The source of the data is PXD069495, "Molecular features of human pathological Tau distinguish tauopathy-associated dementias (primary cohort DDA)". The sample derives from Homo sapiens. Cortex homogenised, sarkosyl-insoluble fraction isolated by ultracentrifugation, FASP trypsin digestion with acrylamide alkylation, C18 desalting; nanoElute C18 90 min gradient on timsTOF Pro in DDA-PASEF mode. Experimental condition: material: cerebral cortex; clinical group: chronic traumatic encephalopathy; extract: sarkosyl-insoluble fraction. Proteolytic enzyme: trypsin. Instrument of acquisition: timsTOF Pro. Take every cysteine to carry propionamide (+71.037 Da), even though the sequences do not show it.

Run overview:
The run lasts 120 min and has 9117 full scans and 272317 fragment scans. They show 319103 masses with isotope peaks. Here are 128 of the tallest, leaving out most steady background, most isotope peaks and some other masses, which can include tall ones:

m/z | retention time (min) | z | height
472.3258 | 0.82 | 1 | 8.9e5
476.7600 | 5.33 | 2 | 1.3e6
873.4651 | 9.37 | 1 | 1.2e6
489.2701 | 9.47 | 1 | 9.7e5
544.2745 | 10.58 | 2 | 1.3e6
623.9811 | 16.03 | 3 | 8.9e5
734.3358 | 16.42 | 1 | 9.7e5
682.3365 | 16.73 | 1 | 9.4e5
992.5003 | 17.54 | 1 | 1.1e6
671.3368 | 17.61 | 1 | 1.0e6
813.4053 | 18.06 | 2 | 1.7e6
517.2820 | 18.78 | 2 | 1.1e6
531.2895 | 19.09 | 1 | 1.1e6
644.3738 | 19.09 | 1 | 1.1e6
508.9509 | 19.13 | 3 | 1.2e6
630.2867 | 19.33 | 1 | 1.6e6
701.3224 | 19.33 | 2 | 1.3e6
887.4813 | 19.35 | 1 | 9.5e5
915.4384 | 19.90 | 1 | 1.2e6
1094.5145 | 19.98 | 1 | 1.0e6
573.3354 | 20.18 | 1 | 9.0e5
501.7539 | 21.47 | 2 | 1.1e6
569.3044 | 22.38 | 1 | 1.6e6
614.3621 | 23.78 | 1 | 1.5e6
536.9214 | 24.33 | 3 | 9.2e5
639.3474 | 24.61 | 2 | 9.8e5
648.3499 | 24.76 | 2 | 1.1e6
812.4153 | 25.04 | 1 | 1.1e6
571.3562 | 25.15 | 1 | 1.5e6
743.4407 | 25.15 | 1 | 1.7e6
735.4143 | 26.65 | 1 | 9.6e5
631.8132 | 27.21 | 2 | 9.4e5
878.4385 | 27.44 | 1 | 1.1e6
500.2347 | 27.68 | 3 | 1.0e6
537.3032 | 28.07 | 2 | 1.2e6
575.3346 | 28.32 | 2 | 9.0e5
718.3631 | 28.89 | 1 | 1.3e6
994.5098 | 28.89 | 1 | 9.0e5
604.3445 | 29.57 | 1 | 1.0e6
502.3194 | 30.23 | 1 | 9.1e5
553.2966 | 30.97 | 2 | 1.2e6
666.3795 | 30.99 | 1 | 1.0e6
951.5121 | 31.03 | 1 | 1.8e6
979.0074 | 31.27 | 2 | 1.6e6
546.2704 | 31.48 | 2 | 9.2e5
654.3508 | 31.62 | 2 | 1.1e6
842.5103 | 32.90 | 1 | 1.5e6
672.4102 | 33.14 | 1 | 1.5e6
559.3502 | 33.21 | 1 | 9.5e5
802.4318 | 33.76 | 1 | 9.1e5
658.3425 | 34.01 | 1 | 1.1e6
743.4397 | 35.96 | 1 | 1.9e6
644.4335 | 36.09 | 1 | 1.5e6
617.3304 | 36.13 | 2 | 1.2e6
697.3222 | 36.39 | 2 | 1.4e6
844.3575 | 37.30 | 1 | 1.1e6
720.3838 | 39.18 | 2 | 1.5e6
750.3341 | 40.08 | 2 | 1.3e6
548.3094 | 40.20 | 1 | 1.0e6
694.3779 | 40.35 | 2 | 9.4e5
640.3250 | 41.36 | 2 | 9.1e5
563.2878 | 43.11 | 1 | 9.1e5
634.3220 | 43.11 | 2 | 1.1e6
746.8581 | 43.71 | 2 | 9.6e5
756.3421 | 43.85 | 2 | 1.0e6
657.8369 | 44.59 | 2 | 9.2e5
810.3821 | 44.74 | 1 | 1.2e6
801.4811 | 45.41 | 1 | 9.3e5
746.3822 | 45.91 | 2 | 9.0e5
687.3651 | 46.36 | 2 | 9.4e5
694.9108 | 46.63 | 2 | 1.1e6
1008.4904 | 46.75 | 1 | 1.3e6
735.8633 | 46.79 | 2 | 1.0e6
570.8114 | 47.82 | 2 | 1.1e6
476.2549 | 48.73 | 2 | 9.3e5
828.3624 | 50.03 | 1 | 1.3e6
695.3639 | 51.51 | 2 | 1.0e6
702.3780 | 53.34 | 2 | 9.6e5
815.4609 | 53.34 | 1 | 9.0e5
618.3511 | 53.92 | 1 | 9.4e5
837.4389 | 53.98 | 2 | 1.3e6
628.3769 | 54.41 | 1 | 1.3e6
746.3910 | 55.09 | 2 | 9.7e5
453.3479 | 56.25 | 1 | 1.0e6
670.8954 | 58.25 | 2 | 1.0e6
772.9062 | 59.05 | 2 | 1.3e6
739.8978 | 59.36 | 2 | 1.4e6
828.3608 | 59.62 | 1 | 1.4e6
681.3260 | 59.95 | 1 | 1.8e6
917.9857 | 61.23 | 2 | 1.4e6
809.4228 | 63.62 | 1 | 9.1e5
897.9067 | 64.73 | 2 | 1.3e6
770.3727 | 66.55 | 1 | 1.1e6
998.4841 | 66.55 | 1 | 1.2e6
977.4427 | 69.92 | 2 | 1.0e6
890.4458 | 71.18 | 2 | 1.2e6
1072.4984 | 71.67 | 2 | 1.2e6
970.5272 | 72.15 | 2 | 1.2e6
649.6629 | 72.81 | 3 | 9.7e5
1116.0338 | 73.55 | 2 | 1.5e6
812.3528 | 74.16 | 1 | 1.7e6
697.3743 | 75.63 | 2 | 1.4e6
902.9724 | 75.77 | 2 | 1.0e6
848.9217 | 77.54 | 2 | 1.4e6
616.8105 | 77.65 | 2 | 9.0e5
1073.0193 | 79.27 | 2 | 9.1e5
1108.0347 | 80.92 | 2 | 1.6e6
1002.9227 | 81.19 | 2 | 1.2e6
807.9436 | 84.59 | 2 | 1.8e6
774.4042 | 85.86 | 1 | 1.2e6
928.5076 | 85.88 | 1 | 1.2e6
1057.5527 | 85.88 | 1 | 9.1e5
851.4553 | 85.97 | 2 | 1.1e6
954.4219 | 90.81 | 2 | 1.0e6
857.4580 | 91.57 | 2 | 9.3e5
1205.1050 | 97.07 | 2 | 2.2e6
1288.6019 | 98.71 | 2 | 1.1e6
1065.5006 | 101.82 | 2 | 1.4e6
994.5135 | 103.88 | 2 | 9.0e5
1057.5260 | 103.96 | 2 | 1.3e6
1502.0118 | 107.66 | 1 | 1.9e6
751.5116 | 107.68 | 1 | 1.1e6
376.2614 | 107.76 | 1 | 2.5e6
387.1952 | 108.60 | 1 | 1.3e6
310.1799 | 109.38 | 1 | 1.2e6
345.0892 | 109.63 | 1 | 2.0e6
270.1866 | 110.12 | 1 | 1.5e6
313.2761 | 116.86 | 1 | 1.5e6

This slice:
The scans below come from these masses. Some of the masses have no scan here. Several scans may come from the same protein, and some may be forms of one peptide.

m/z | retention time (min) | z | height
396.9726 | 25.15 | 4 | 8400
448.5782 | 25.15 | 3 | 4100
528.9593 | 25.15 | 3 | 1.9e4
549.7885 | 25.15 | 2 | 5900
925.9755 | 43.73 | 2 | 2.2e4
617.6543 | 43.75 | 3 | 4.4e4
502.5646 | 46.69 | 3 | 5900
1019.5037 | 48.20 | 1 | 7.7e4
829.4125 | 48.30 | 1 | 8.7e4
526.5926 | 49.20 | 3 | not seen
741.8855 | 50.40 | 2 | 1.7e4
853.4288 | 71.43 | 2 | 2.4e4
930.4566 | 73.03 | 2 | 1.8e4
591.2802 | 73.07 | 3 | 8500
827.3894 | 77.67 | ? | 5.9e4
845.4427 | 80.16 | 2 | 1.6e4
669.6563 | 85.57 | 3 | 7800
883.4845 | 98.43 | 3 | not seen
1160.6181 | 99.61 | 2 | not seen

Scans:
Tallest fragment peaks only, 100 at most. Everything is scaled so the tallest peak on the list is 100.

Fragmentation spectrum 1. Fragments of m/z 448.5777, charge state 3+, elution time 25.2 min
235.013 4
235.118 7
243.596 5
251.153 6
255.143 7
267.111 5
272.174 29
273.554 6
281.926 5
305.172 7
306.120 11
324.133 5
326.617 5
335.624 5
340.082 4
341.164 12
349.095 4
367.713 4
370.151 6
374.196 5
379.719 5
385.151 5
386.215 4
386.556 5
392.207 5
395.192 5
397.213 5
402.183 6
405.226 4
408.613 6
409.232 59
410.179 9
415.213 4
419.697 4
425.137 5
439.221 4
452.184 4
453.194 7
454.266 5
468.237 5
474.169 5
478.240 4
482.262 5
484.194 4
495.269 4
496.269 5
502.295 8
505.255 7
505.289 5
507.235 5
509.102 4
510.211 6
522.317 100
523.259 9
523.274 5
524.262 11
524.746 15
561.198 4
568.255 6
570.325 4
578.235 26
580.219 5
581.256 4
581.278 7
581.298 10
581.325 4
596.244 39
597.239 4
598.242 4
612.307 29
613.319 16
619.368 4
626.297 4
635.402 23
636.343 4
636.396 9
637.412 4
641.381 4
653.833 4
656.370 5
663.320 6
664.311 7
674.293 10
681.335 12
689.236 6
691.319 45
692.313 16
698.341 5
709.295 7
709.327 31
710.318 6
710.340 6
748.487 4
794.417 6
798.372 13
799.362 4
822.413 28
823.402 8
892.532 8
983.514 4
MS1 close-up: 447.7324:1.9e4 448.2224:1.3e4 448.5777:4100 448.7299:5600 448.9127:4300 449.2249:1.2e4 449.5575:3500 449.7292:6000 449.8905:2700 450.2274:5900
Candidate: GEHQGSLIIHPR
Estimated probability: 99%
From: Protein-tyrosine kinase 2-beta (PTK2B, Q14289)
Matched peaks:
ion	m/z
internal HP	235.118
internal IH	251.153
y2-NH3	255.143
internal EH	267.111
y2	272.174
b3-H2O	306.120
b3	324.133
y10 3+	386.556
y3-NH3	392.207
y3	409.232
internal HQGS	410.179
y9-NH3 2+	502.295
y4-NH3	505.289
y4	522.317
y10-H2O 2+	570.325
b6-H2O	578.235
b6	596.244
y5	635.402
a7	681.335
b7-H2O	691.319
b7	709.327
y6	748.487
a8	794.417
b8	822.413
y8	892.532

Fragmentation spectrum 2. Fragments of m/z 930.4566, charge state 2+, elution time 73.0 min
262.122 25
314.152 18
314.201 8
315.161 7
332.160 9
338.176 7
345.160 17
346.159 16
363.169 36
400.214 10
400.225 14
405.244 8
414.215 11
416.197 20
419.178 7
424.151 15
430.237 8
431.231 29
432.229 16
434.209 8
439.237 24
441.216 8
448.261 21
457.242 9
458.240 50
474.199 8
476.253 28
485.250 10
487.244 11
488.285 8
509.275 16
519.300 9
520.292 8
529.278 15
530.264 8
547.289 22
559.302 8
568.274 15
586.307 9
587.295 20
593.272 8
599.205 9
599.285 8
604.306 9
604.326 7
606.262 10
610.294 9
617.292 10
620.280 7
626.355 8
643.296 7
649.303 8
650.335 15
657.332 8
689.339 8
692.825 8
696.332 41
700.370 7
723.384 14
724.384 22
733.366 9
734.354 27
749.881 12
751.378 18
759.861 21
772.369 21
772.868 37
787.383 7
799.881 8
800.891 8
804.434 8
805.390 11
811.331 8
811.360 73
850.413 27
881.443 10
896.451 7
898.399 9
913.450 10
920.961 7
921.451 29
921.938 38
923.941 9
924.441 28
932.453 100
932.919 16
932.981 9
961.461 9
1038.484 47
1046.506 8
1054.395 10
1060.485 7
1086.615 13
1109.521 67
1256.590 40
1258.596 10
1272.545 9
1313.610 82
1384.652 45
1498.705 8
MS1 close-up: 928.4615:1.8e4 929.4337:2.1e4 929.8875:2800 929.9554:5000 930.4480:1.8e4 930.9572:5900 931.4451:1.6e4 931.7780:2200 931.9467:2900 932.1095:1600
Candidate: FNTLAGFANIDQETYR
Estimated probability: 99%
From: Protein-tyrosine kinase 2-beta (PTK2B, Q14289)
Matched peaks:
ion	m/z
b2	262.122
y2	338.176
b3-H2O	345.160
b3	363.169
y3	439.237
b4-H2O	458.240
b4	476.253
b5-H2O	529.278
b5-NH3	530.264
b5	547.289
y4	568.274
b6-H2O	586.307
b6	604.306
y10-NH3 2+	620.280
y12 2+	692.825
y5	696.332
a7	723.384
b7-H2O	733.366
b7-NH3	734.354
b7	751.378
b8-NH3	805.390
y6	811.360
precursor-H2O 2+	921.451
precursor-NH3 2+	921.938
y7	924.441
y8	1038.484
y9	1109.521
y10	1256.590
y11	1313.610
y12	1384.652

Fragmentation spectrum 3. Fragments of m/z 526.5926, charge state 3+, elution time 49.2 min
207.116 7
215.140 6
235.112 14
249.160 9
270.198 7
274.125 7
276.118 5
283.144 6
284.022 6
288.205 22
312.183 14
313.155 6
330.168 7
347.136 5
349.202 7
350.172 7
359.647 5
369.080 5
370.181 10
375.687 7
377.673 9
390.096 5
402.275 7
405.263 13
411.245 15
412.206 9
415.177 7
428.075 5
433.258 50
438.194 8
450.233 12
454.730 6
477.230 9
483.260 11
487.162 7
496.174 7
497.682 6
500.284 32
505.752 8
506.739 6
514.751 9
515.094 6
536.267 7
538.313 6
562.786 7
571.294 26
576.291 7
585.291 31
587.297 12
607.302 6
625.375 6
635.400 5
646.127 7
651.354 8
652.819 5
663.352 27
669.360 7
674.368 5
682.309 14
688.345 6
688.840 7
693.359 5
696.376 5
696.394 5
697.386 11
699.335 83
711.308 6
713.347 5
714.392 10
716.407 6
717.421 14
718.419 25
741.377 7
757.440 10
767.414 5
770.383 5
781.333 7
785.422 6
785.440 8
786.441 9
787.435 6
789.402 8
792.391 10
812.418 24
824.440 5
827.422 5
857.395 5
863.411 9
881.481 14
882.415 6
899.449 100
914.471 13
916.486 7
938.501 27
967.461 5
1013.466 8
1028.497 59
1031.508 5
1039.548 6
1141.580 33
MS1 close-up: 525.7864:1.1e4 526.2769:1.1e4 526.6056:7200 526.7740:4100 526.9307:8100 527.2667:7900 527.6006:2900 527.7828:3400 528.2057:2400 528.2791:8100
Candidate: AMAYLESINCVHR
Estimated probability: 99%
From: Protein-tyrosine kinase 2-beta (PTK2B, Q14289)
Matched peaks:
ion	m/z
b3	274.125
y2	312.183
internal LES	330.168
y5 2+	350.172
y3	411.245
y7 2+	450.233
y8-H2O 2+	505.752
y8 2+	514.751
y9-NH3 2+	562.786
y9 2+	571.294
y4	585.291
y10 2+	652.819
y5-NH3	682.309
y11 2+	688.345
y5	699.335
y6	812.418
y7-NH3	882.415
y7	899.449
y8	1028.497
y9	1141.580
Likely interfering peptide: RLYPPSAEYPDLR (3+), giving y2 288.205, b3 433.258, y4 500.284, y5 663.352, b6 714.392, y6 792.391, b8 914.471

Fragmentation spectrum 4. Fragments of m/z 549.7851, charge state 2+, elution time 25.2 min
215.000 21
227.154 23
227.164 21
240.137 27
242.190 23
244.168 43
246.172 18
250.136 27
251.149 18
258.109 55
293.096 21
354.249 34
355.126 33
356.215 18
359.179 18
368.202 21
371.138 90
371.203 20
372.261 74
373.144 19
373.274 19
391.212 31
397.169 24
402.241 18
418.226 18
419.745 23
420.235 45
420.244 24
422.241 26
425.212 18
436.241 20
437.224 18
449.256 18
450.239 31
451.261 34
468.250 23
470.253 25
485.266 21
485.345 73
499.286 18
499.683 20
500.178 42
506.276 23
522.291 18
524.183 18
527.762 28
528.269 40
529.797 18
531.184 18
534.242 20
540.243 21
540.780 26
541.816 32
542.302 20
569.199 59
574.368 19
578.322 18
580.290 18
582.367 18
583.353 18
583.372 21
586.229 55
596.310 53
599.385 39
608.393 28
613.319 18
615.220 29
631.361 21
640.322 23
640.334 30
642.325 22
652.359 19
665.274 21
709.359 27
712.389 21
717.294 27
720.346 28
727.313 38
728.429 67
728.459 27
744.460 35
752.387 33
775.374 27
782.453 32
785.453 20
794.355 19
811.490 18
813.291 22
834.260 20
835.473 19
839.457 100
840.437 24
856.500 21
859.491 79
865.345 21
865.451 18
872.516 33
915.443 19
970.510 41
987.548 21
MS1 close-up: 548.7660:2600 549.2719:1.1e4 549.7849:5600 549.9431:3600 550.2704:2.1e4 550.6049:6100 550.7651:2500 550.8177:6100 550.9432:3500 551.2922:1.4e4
Candidate: [Gln->pyro-Glu]-QMQENLKPK
Estimated probability: 99%
From: Protein-tyrosine kinase 2-beta (PTK2B, Q14289)
Matched peaks:
ion	m/z
y2	244.168
y3-H2O	354.249
b3	371.138
y3	372.261
y7-H2O 2+	419.745
y7-NH3 2+	420.235
y7-H2O 2+ isotope	420.244
y8-H2O 2+	485.266
y4	485.345
b4	500.178
precursor-H2O 2+	540.780
y5-NH3	582.367
y5	599.385
b6	727.313
y6	728.429
y7-NH3	839.457
y7	856.500
y8-NH3	970.510
y8	987.548

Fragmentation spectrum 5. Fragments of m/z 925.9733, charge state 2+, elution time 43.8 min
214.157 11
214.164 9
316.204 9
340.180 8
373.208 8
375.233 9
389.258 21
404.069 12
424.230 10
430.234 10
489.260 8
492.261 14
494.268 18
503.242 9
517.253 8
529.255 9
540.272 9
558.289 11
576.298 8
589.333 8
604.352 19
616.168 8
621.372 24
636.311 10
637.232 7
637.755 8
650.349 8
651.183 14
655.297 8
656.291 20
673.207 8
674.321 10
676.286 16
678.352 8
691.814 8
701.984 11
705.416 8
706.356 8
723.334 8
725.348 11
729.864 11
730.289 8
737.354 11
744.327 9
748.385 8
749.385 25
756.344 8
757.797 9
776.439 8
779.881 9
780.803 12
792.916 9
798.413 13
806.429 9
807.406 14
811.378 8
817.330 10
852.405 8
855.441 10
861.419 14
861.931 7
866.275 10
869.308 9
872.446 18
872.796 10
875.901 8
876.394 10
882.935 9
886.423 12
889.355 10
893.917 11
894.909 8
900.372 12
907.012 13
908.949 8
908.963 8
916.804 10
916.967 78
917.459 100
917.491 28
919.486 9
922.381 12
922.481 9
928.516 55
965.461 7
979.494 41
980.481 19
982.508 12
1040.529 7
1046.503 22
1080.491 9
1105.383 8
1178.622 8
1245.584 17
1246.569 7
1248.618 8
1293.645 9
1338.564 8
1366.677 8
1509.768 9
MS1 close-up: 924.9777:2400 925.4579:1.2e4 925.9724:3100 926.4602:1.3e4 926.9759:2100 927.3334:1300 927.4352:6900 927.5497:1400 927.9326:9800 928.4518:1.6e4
Candidate: QLTSQDAKPTCLAEFK
Estimated probability: 90%
From: Protein-tyrosine kinase 2-beta (PTK2B, Q14289)
Matched peaks:
ion	m/z
a2	214.157
b4	430.234
y4	494.268
b5-H2O	540.272
b5	558.289
y5-H2O	589.333
b6-H2O	655.297
b6-NH3	656.291
b13-NH3 2+	706.356
y15 2+	861.931
b8	872.446
precursor-H2O 2+	916.967
precursor-NH3 2+	917.459
y8	979.494
y10	1178.622
y11	1293.645

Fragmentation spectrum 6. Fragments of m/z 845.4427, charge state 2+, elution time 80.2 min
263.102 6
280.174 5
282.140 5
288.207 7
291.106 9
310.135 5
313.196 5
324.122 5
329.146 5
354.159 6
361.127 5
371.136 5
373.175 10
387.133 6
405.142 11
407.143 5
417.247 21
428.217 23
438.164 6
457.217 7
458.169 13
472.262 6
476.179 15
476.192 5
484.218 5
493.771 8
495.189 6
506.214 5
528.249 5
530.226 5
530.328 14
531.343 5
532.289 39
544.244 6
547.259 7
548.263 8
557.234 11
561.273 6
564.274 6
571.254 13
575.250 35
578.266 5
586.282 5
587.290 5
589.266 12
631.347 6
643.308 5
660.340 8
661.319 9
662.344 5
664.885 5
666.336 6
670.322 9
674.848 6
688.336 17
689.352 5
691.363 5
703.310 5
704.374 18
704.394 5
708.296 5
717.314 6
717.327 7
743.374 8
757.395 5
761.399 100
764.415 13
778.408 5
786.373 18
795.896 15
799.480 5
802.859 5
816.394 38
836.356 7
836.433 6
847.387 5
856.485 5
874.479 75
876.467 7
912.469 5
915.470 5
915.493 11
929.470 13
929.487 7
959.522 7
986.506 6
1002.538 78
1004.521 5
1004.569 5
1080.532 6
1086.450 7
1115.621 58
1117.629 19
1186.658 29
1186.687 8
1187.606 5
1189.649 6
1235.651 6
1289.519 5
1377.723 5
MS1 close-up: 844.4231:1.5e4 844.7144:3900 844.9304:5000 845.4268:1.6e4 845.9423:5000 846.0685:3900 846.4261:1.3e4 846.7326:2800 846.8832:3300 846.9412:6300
Candidate: VSEGMALQLGCLELR
Estimated probability: 99%
From: Protein-tyrosine kinase 2-beta (PTK2B, Q14289)
Matched peaks:
ion	m/z
y2	288.207
b4	373.175
internal SEGM	405.142
y3	417.247
y4	530.328
b6-H2O	557.234
b6	575.250
a7	660.340
b7-H2O	670.322
b7	688.336
y5	704.374
y6-H2O	743.374
y6	761.399
y14 2+	795.896
b8	816.394
precursor-H2O 2+	836.433
y7-H2O	856.485
y7	874.479
b9	929.470
b10	986.506
y8	1002.538
y9	1115.621
y10	1186.658

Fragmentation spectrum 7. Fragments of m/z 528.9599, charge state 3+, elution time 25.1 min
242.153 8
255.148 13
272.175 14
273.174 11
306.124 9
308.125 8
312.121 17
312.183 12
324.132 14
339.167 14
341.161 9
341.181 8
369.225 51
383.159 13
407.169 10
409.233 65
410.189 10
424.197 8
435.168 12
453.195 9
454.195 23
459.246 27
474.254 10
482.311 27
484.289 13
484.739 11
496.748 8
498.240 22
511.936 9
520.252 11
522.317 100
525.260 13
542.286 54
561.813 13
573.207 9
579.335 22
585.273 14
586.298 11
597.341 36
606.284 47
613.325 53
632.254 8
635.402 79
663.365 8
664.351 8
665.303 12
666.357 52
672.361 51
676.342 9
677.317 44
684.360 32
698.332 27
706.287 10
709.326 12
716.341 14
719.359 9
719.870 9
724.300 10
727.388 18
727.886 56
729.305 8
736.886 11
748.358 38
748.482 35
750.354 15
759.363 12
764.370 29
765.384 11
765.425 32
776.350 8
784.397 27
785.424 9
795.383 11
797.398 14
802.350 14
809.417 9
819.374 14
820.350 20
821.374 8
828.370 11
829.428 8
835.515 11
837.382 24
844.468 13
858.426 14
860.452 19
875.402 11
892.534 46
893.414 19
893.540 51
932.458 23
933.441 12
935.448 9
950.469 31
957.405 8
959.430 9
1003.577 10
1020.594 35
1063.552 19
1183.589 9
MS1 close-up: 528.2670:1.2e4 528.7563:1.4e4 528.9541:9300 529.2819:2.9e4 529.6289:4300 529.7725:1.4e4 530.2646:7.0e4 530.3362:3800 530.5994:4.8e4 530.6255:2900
Against scan 1, the neutral mass is about 241.15 Da heavier. The two peak together, so the shorter may have broken off the longer in the ion source. Recurring here: that scan's y2, y3, y4, y5, y6 and y8. Shifted by that mass: scan 1's b6 to 837.382 (b8 here), b7 to 950.469 (b9 here), b8 to 1063.552 (b10 here).
Candidate: LQGEHQGSLIIHPR
Estimated probability: 99%
From: Protein-tyrosine kinase 2-beta (PTK2B, Q14289)
Matched peaks:
ion	m/z
b2	242.153
y2-NH3	255.148
y2	272.175
internal GEH	324.132
y3	409.233
b8-H2O 2+	410.189
y4	522.317
y10 2+	579.335
y5	635.402
y12-H2O 2+	663.365
y12 2+	672.361
y13-H2O 2+	727.388
y13-NH3 2+	727.886
y6	748.482
b7	750.354
b8-H2O	819.374
b8-NH3	820.350
y7	835.515
b8	837.382
y8	892.534
y8 isotope	893.540
b9-H2O	932.458
b9-NH3	933.441
b9	950.469
y9-NH3	1003.577
y9	1020.594
b10	1063.552

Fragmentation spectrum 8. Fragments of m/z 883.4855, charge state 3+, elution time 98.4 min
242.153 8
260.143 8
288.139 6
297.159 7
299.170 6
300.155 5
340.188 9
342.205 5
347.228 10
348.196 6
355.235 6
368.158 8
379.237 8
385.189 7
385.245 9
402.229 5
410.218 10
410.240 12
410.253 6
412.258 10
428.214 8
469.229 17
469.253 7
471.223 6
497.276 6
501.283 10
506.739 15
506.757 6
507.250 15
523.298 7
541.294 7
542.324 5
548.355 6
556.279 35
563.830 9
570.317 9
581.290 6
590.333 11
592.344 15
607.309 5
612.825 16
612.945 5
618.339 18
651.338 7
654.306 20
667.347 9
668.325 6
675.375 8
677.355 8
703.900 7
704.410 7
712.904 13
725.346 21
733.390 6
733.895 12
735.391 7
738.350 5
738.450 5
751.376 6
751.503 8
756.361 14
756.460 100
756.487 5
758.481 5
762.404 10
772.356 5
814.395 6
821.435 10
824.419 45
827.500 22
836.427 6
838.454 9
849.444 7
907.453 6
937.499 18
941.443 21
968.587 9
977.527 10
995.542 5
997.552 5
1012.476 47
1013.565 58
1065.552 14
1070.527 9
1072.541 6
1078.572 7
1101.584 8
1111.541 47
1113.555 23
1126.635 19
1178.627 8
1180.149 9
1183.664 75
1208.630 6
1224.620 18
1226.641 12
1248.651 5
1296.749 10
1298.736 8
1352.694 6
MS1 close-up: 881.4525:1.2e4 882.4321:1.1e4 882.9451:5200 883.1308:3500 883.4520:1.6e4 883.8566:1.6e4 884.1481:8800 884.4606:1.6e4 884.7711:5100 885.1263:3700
Candidate: CLPLEEGQAVLQLGIEGAPQALSIK
Estimated probability: 99%
From: Protein-tyrosine kinase 2-beta (PTK2B, Q14289)
Matched peaks:
ion	m/z
a2	260.143
b2	288.139
internal QAV	299.170
internal GIE	300.155
internal PLE	340.188
y3	347.228
internal LQL	355.235
b3	385.189
internal ALSI	385.245
internal PQAL	410.240
internal QAVL	412.258
internal PLEE	469.229
y11 2+	563.830
y12 2+	592.344
internal PLEEGQ	654.306
y14-H2O 2+	703.900
y14 2+	712.904
b6-H2O	738.350
y7-H2O	738.450
b6	756.361
y7	756.460
y8	827.500
b8	941.443
y10-H2O	995.542
b9	1012.476
y10	1013.565
b10	1111.541
y11	1126.635
y12	1183.664
b11	1224.620
y13	1296.749
b12	1352.694
Likely interfering peptide: CIIVEEGKEILVGDVGVTITDPFK (3+), giving y5 607.309, y7 821.435, y9 977.527, y12 1248.651

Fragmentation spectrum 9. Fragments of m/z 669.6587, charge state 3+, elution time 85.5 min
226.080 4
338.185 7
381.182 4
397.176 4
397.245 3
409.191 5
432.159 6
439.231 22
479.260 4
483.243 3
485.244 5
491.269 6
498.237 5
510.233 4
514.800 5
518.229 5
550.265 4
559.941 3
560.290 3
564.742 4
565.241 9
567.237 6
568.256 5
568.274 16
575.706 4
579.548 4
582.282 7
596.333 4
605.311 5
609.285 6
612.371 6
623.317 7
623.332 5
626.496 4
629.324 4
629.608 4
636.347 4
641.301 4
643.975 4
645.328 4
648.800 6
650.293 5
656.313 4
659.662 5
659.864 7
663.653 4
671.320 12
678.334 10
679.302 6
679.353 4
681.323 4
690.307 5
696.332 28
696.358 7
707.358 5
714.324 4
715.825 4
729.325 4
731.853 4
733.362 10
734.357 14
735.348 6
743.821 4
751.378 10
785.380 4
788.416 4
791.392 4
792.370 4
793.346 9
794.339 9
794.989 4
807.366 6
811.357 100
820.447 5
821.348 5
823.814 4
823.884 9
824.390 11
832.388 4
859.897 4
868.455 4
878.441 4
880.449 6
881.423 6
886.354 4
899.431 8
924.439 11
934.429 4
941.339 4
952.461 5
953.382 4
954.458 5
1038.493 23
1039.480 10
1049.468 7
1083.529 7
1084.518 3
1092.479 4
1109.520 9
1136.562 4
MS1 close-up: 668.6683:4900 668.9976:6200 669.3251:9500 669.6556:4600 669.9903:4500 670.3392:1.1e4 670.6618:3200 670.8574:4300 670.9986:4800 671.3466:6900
Against scan 2, the neutral mass is about 147.06 Da heavier. The peaks in common include scan 2's y2, y3, y4, y5, y6, y7, y8 and y9. Shifted by that mass: scan 2's b3 to 510.233 (b4 here), b4 to 623.317 (b5 here), b6 to 751.378 (b7 here).
Candidate: FFNTLAGFANIDQETYR
Estimated probability: 99%
From: Protein-tyrosine kinase 2-beta (PTK2B, Q14289)
Matched peaks:
ion	m/z
y2	338.185
y6-H2O 2+	397.176
b3	409.191
y3	439.231
b4	510.233
y4-H2O	550.265
y4	568.274
b5-H2O	605.311
b5	623.317
y11-NH3 2+	648.800
precursor-H2O 3+	663.653
y5-H2O	678.334
y5-NH3	679.302
y5	696.332
b7-H2O	733.362
b7-NH3	734.357
b7	751.378
y14-NH3 2+	791.392
y6-H2O	793.346
y6-NH3	794.339
y6	811.357
b8-H2O	880.449
b8-NH3	881.423
y7	924.439
b9-NH3	952.461
y8	1038.493
b10	1083.529
y9-NH3	1092.479
y9	1109.520

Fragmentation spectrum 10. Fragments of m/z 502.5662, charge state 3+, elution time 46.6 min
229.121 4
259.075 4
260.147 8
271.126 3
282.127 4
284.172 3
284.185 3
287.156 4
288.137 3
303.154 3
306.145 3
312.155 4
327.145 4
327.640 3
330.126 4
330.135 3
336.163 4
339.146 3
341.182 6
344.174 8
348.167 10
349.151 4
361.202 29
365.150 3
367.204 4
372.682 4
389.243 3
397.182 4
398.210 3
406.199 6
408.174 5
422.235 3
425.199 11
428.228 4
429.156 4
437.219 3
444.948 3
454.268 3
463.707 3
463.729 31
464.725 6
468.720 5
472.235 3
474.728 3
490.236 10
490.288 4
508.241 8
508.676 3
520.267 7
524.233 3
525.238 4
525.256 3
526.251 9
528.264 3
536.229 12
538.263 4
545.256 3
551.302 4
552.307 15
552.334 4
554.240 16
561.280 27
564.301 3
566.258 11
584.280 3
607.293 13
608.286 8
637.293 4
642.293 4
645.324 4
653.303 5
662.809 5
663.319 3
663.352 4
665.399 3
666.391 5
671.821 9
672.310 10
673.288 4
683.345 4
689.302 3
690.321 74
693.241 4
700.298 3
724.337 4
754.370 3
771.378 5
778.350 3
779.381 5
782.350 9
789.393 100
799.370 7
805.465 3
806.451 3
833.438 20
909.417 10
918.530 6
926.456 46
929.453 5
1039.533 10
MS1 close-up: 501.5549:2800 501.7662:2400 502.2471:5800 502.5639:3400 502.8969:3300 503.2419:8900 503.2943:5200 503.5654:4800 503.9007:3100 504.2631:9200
Candidate: YECLHVEAEWR
Estimated probability: 99%
From: Protein-tyrosine kinase 2-beta (PTK2B, Q14289)
Matched peaks:
ion	m/z
internal CL	288.137
y2-NH3	344.174
y2	361.202
internal CLH	425.199
y7 2+	463.729
y3-H2O	472.235
y3	490.236
y8 2+	520.267
internal ECLH	554.240
y4	561.280
y9 2+	607.293
y10-H2O 2+	662.809
y10 2+	671.821
y5-H2O	672.310
y5-NH3	673.288
y5	690.321
y6-H2O	771.378
y6	789.393
y7-NH3	909.417
y7	926.456
y8	1039.533

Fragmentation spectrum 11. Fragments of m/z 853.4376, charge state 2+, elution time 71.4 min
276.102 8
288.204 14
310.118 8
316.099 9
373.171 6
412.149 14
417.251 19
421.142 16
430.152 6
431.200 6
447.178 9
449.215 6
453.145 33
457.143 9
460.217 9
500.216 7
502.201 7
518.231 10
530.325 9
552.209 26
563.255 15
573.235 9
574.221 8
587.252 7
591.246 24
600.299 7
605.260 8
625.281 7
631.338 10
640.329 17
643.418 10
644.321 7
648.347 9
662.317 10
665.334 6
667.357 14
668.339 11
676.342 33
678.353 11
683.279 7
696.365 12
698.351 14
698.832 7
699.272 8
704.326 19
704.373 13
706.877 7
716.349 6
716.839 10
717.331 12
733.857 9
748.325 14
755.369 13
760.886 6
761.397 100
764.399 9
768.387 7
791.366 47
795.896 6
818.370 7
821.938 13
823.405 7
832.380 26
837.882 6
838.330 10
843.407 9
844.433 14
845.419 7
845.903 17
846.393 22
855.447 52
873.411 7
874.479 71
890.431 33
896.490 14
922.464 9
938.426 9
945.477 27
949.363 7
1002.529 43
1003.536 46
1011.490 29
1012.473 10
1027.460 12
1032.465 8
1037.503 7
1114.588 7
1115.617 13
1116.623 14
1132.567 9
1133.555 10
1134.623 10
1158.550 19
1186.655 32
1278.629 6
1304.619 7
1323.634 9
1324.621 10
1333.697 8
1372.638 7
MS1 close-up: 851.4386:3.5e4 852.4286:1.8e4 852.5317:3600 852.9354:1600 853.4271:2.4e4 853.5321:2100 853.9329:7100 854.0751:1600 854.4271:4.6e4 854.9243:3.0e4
Against scan 6, the neutral mass is about 15.99 Da heavier. The peaks in common include scan 6's y3, y4, y5, y6, y7, y8, y9 and y10. Moved by the same mass: that scan's b6 to 591.246, b7 to 704.326, b8 to 832.380, b9 to 945.477.
Candidate: VSEGM[Oxidation]ALQLGCLELR
Estimated probability: 99%
From: Protein-tyrosine kinase 2-beta (PTK2B, Q14289)
Matched peaks:
ion	m/z
internal GM[Oxidation]A	276.102
y2	288.204
b4	373.171
y3	417.251
b5-H2O	502.201
y4	530.325
b6-H2O	573.235
b6	591.246
b7-CH4SO	640.329
y11 2+	667.357
b7	704.326
y5	704.373
y6	761.397
b8-CH4SO	768.387
b8	832.380
precursor-H2O 2+	844.433
y7	874.479
b9	945.477
y8	1002.529
y8 isotope	1003.536
y9	1115.617
y9 isotope	1116.623
b11-H2O	1158.550
y10	1186.655
y11	1333.697

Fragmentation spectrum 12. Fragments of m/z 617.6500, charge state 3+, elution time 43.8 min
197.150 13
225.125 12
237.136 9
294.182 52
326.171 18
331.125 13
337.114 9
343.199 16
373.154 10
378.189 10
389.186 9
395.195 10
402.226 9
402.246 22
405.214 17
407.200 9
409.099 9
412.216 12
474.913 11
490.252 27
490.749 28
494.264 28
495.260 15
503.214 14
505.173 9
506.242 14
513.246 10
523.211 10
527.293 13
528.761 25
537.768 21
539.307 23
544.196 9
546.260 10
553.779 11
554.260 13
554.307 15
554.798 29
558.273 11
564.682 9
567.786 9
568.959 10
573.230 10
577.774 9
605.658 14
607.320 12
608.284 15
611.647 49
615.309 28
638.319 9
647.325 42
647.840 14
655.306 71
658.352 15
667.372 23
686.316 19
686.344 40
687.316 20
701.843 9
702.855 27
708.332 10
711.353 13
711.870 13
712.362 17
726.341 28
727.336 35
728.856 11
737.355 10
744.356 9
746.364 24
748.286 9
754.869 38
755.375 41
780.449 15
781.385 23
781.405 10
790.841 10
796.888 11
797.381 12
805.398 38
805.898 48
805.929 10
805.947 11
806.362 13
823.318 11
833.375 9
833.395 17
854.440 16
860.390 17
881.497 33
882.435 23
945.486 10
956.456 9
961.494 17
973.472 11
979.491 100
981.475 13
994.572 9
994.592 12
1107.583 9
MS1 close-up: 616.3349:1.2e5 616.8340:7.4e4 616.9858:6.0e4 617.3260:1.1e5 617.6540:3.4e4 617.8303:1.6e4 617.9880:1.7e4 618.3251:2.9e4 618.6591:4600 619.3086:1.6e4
Candidate: QLTSQDAKPTCLAEFK
Estimated probability: 99%
From: Protein-tyrosine kinase 2-beta (PTK2B, Q14289)
Matched peaks:
ion	m/z
b2-NH3	225.125
y2	294.182
b3-NH3	326.171
internal SQD	331.125
b3	343.199
internal PTC	373.154
internal TCL	389.186
y3-H2O	405.214
b4-H2O	412.216
y8 2+	490.252
y8 2+ isotope	490.749
y4	494.264
y9 2+	554.307
precursor-H2O 3+	611.647
y11-H2O 2+	638.319
y11 2+	647.325
b6-H2O	655.306
internal PTCLAE	686.316
y12-NH3 2+	702.855
y12 2+	711.353
b7-H2O	726.341
b7-NH3	727.336
b7	744.356
y13-NH3 2+	746.364
y13 2+	754.869
y13 2+ isotope	755.375
y6	781.385
y14-NH3 2+	796.888
y14 2+	805.398
y14 2+ isotope	805.898
b8-H2O	854.440
y7	882.435
y8-H2O	961.494
y8	979.491
y9	1107.583

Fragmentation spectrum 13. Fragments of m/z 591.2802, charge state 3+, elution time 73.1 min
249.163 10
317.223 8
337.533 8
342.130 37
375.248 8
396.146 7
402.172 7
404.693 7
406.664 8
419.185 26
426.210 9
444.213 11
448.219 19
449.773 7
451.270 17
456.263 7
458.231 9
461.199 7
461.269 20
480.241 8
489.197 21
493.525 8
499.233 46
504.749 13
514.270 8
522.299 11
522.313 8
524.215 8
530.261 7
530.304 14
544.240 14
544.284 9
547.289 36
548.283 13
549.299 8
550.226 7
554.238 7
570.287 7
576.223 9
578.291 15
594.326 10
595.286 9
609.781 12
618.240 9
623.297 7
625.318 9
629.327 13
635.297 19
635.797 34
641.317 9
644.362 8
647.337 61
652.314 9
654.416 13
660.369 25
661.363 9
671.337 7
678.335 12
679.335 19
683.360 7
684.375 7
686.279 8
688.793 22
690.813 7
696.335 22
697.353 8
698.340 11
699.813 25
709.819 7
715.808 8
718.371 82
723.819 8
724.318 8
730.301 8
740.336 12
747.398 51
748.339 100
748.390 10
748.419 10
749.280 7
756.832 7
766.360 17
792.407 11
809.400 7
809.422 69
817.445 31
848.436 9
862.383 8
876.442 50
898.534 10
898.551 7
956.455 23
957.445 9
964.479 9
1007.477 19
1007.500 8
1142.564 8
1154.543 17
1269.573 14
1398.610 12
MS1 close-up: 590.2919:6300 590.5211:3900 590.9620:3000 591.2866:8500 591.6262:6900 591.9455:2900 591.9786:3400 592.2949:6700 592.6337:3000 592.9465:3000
Candidate: YLPEDFMESLKEDR
Estimated probability: 99%
From: Protein-tyrosine kinase 2-beta (PTK2B, Q14289)
Matched peaks:
ion	m/z
a2	249.163
internal PED	342.130
y3	419.185
internal PEDF	489.197
y4-NH3	530.261
y4	547.289
y10 2+	635.297
y5	660.369
y11-H2O 2+	690.813
y11 2+	699.813
y6	747.398
y12 2+	748.339
internal PEDFME	749.280
y7	876.442
y8	1007.477
y9	1154.543
y10	1269.573
y11	1398.610

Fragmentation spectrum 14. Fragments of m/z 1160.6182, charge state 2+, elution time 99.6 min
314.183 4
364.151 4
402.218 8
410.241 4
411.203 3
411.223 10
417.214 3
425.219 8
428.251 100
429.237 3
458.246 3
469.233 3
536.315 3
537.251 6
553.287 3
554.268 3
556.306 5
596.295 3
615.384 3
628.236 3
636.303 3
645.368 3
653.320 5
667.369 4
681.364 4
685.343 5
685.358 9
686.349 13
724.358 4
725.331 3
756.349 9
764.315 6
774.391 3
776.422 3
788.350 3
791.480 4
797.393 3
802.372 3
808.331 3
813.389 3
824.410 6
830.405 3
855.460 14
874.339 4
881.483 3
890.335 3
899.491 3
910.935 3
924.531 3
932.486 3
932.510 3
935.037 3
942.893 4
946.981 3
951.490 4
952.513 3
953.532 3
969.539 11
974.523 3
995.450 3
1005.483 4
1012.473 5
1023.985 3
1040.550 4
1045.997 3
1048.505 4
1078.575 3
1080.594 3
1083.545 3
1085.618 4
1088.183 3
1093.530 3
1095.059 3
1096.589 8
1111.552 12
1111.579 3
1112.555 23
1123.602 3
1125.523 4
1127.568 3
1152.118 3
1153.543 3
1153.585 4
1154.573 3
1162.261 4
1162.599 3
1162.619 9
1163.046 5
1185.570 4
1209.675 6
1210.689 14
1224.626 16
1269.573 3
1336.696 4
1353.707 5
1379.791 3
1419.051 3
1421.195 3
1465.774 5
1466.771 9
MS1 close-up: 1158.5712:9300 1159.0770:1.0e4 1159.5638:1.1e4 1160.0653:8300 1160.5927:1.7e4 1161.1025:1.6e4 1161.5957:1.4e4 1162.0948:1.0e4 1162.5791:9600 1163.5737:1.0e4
Compared with scan 8, the neutral mass is about 328.21 Da lighter. Shared peaks include that scan's b6, b9, b10 and b11. Moved by the same mass: that scan's y7 to 428.251 (y4 here), y10 to 685.358 (y7 here), y12 to 855.460 (y9 here).
Candidate: CLPLEEGQAVLQLGIEGAPQAL
Estimated probability: 90%
From: Protein-tyrosine kinase 2-beta (PTK2B, Q14289)
Matched peaks:
ion	m/z
y4-H2O	410.241
y4-NH3	411.223
y4	428.251
internal PLEE	469.233
y6	556.306
y7	685.358
b6	756.349
b7	813.389
y9	855.460
b9-NH3	995.450
b9	1012.473
y11-H2O	1078.575
a10	1083.545
b10-H2O	1093.530
y11	1096.589
b10	1111.552
precursor-NH3 2+	1152.118
y12	1209.675
b11	1224.626
y14	1379.791
b13	1465.774

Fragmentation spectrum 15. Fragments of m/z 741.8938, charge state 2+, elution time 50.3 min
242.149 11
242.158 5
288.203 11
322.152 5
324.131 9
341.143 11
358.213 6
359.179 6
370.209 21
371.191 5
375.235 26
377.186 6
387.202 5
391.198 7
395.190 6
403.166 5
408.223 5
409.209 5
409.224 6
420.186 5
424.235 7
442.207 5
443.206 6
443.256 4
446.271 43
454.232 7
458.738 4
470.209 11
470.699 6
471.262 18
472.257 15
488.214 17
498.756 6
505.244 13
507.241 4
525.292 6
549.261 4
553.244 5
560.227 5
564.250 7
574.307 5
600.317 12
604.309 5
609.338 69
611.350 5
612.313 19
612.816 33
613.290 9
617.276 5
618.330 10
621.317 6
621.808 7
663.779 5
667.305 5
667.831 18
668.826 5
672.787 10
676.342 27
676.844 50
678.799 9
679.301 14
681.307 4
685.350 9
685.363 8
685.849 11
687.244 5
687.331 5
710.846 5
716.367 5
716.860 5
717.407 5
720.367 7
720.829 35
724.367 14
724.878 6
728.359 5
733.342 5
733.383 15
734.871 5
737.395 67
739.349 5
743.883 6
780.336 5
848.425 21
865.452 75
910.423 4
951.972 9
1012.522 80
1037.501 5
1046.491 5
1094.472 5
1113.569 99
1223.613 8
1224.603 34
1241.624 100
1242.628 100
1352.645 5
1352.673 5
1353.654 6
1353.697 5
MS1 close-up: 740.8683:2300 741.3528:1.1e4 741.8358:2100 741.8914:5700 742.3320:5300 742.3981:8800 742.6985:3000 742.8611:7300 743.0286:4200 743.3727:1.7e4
Candidate: IQQTFQQYASLR
Estimated probability: 99%
From: Protein-tyrosine kinase 2-beta (PTK2B, Q14289)
Matched peaks:
ion	m/z
b2	242.149
y2	288.203
y3-NH3	358.213
b3	370.209
y3	375.235
internal QQY	420.186
y4	446.271
b4-NH3	454.232
b4	471.262
internal QQTF	505.244
b5-H2O	600.317
y5	609.338
y10-H2O 2+	612.313
b5	618.330
y10 2+	621.317
y11-H2O 2+	676.342
y11 2+	685.350
y11 2+ isotope	685.849
y6-NH3	720.367
precursor-NH3 2+	733.383
y6	737.395
y7-NH3	848.425
y7	865.452
y8	1012.522
b8	1037.501
y9	1113.569
y10-H2O	1223.613
y10-NH3	1224.603
y10	1241.624
y10 isotope	1242.628
y11-NH3	1352.673

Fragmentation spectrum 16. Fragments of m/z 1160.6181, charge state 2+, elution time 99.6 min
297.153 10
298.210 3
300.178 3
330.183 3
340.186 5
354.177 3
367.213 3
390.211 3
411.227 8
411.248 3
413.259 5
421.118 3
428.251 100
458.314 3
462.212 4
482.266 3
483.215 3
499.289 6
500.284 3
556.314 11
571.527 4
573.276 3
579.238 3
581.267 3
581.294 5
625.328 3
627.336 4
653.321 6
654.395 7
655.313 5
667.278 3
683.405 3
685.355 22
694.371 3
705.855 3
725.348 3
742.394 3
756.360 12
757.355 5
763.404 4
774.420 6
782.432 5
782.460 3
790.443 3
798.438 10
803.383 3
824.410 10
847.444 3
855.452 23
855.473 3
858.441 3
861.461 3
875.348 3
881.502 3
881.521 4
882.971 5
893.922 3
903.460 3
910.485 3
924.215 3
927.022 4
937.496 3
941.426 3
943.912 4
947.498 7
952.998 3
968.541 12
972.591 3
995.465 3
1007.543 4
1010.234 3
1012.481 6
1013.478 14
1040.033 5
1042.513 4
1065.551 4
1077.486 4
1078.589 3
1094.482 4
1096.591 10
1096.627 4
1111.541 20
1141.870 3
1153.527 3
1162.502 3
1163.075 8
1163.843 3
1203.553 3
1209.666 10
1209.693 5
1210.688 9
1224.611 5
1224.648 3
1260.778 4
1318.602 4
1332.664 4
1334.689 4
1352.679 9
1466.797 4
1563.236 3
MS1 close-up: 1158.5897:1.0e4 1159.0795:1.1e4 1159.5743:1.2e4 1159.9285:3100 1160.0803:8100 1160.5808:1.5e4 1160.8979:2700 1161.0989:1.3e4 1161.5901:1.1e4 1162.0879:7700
Same precursor as scan 14 and at about the same time. Recurring here: scan 14's b10, b11, y4, y6, y7, y9, y11 and y12.
Candidate: CLPLEEGQAVLQLGIEGAPQAL
Estimated probability: 99%
From: Protein-tyrosine kinase 2-beta (PTK2B, Q14289)
Matched peaks:
ion	m/z
internal APQ	297.153
internal PLE	340.186
internal GAPQ	354.177
y4-NH3	411.227
y4	428.251
y5-NH3	482.266
y5	499.289
y6	556.314
y7	685.355
b6	756.360
y8	798.438
y9	855.452
b8	941.426
y10	968.541
b9-NH3	995.465
b9	1012.481
y11-H2O	1078.589
y11	1096.591
b10	1111.541
y12	1209.693
b11	1224.611
b12-H2O	1334.689
b12	1352.679

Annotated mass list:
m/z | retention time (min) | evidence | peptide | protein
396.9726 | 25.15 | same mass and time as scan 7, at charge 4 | LQGEHQGSLIIHPR | PTK2B
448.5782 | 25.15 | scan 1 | GEHQGSLIIHPR | PTK2B
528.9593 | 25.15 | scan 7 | LQGEHQGSLIIHPR | PTK2B
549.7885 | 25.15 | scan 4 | [Gln->pyro-Glu]-QMQENLKPK | PTK2B
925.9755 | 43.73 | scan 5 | QLTSQDAKPTCLAEFK | PTK2B
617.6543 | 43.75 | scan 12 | QLTSQDAKPTCLAEFK | PTK2B
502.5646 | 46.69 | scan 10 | YECLHVEAEWR | PTK2B
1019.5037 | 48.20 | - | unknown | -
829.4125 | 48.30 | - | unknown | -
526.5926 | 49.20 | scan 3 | AMAYLESINCVHR | PTK2B
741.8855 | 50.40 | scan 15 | IQQTFQQYASLR | PTK2B
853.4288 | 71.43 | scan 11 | VSEGM[Oxidation]ALQLGCLELR | PTK2B
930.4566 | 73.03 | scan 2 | FNTLAGFANIDQETYR | PTK2B
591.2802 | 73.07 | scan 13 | YLPEDFMESLKEDR | PTK2B
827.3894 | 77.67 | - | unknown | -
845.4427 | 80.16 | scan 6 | VSEGMALQLGCLELR | PTK2B
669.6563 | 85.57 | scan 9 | FFNTLAGFANIDQETYR | PTK2B
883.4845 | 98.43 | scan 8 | CLPLEEGQAVLQLGIEGAPQALSIK | PTK2B
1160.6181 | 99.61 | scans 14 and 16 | CLPLEEGQAVLQLGIEGAPQAL | PTK2B

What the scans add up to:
- Scans 1, 2, 3, 4, 5, 6, 7, 8, 9, 10, 11, 12, 13, 14, 15 and 16: 13 peptides of Protein-tyrosine kinase 2-beta (PTK2B, Q14289). These scans cover residues 118-128, 135-148, 170-184, 217-225, 231-242, 250-266, 288-303, 310-334, 354-367 and 536-548 of its 1009 residues.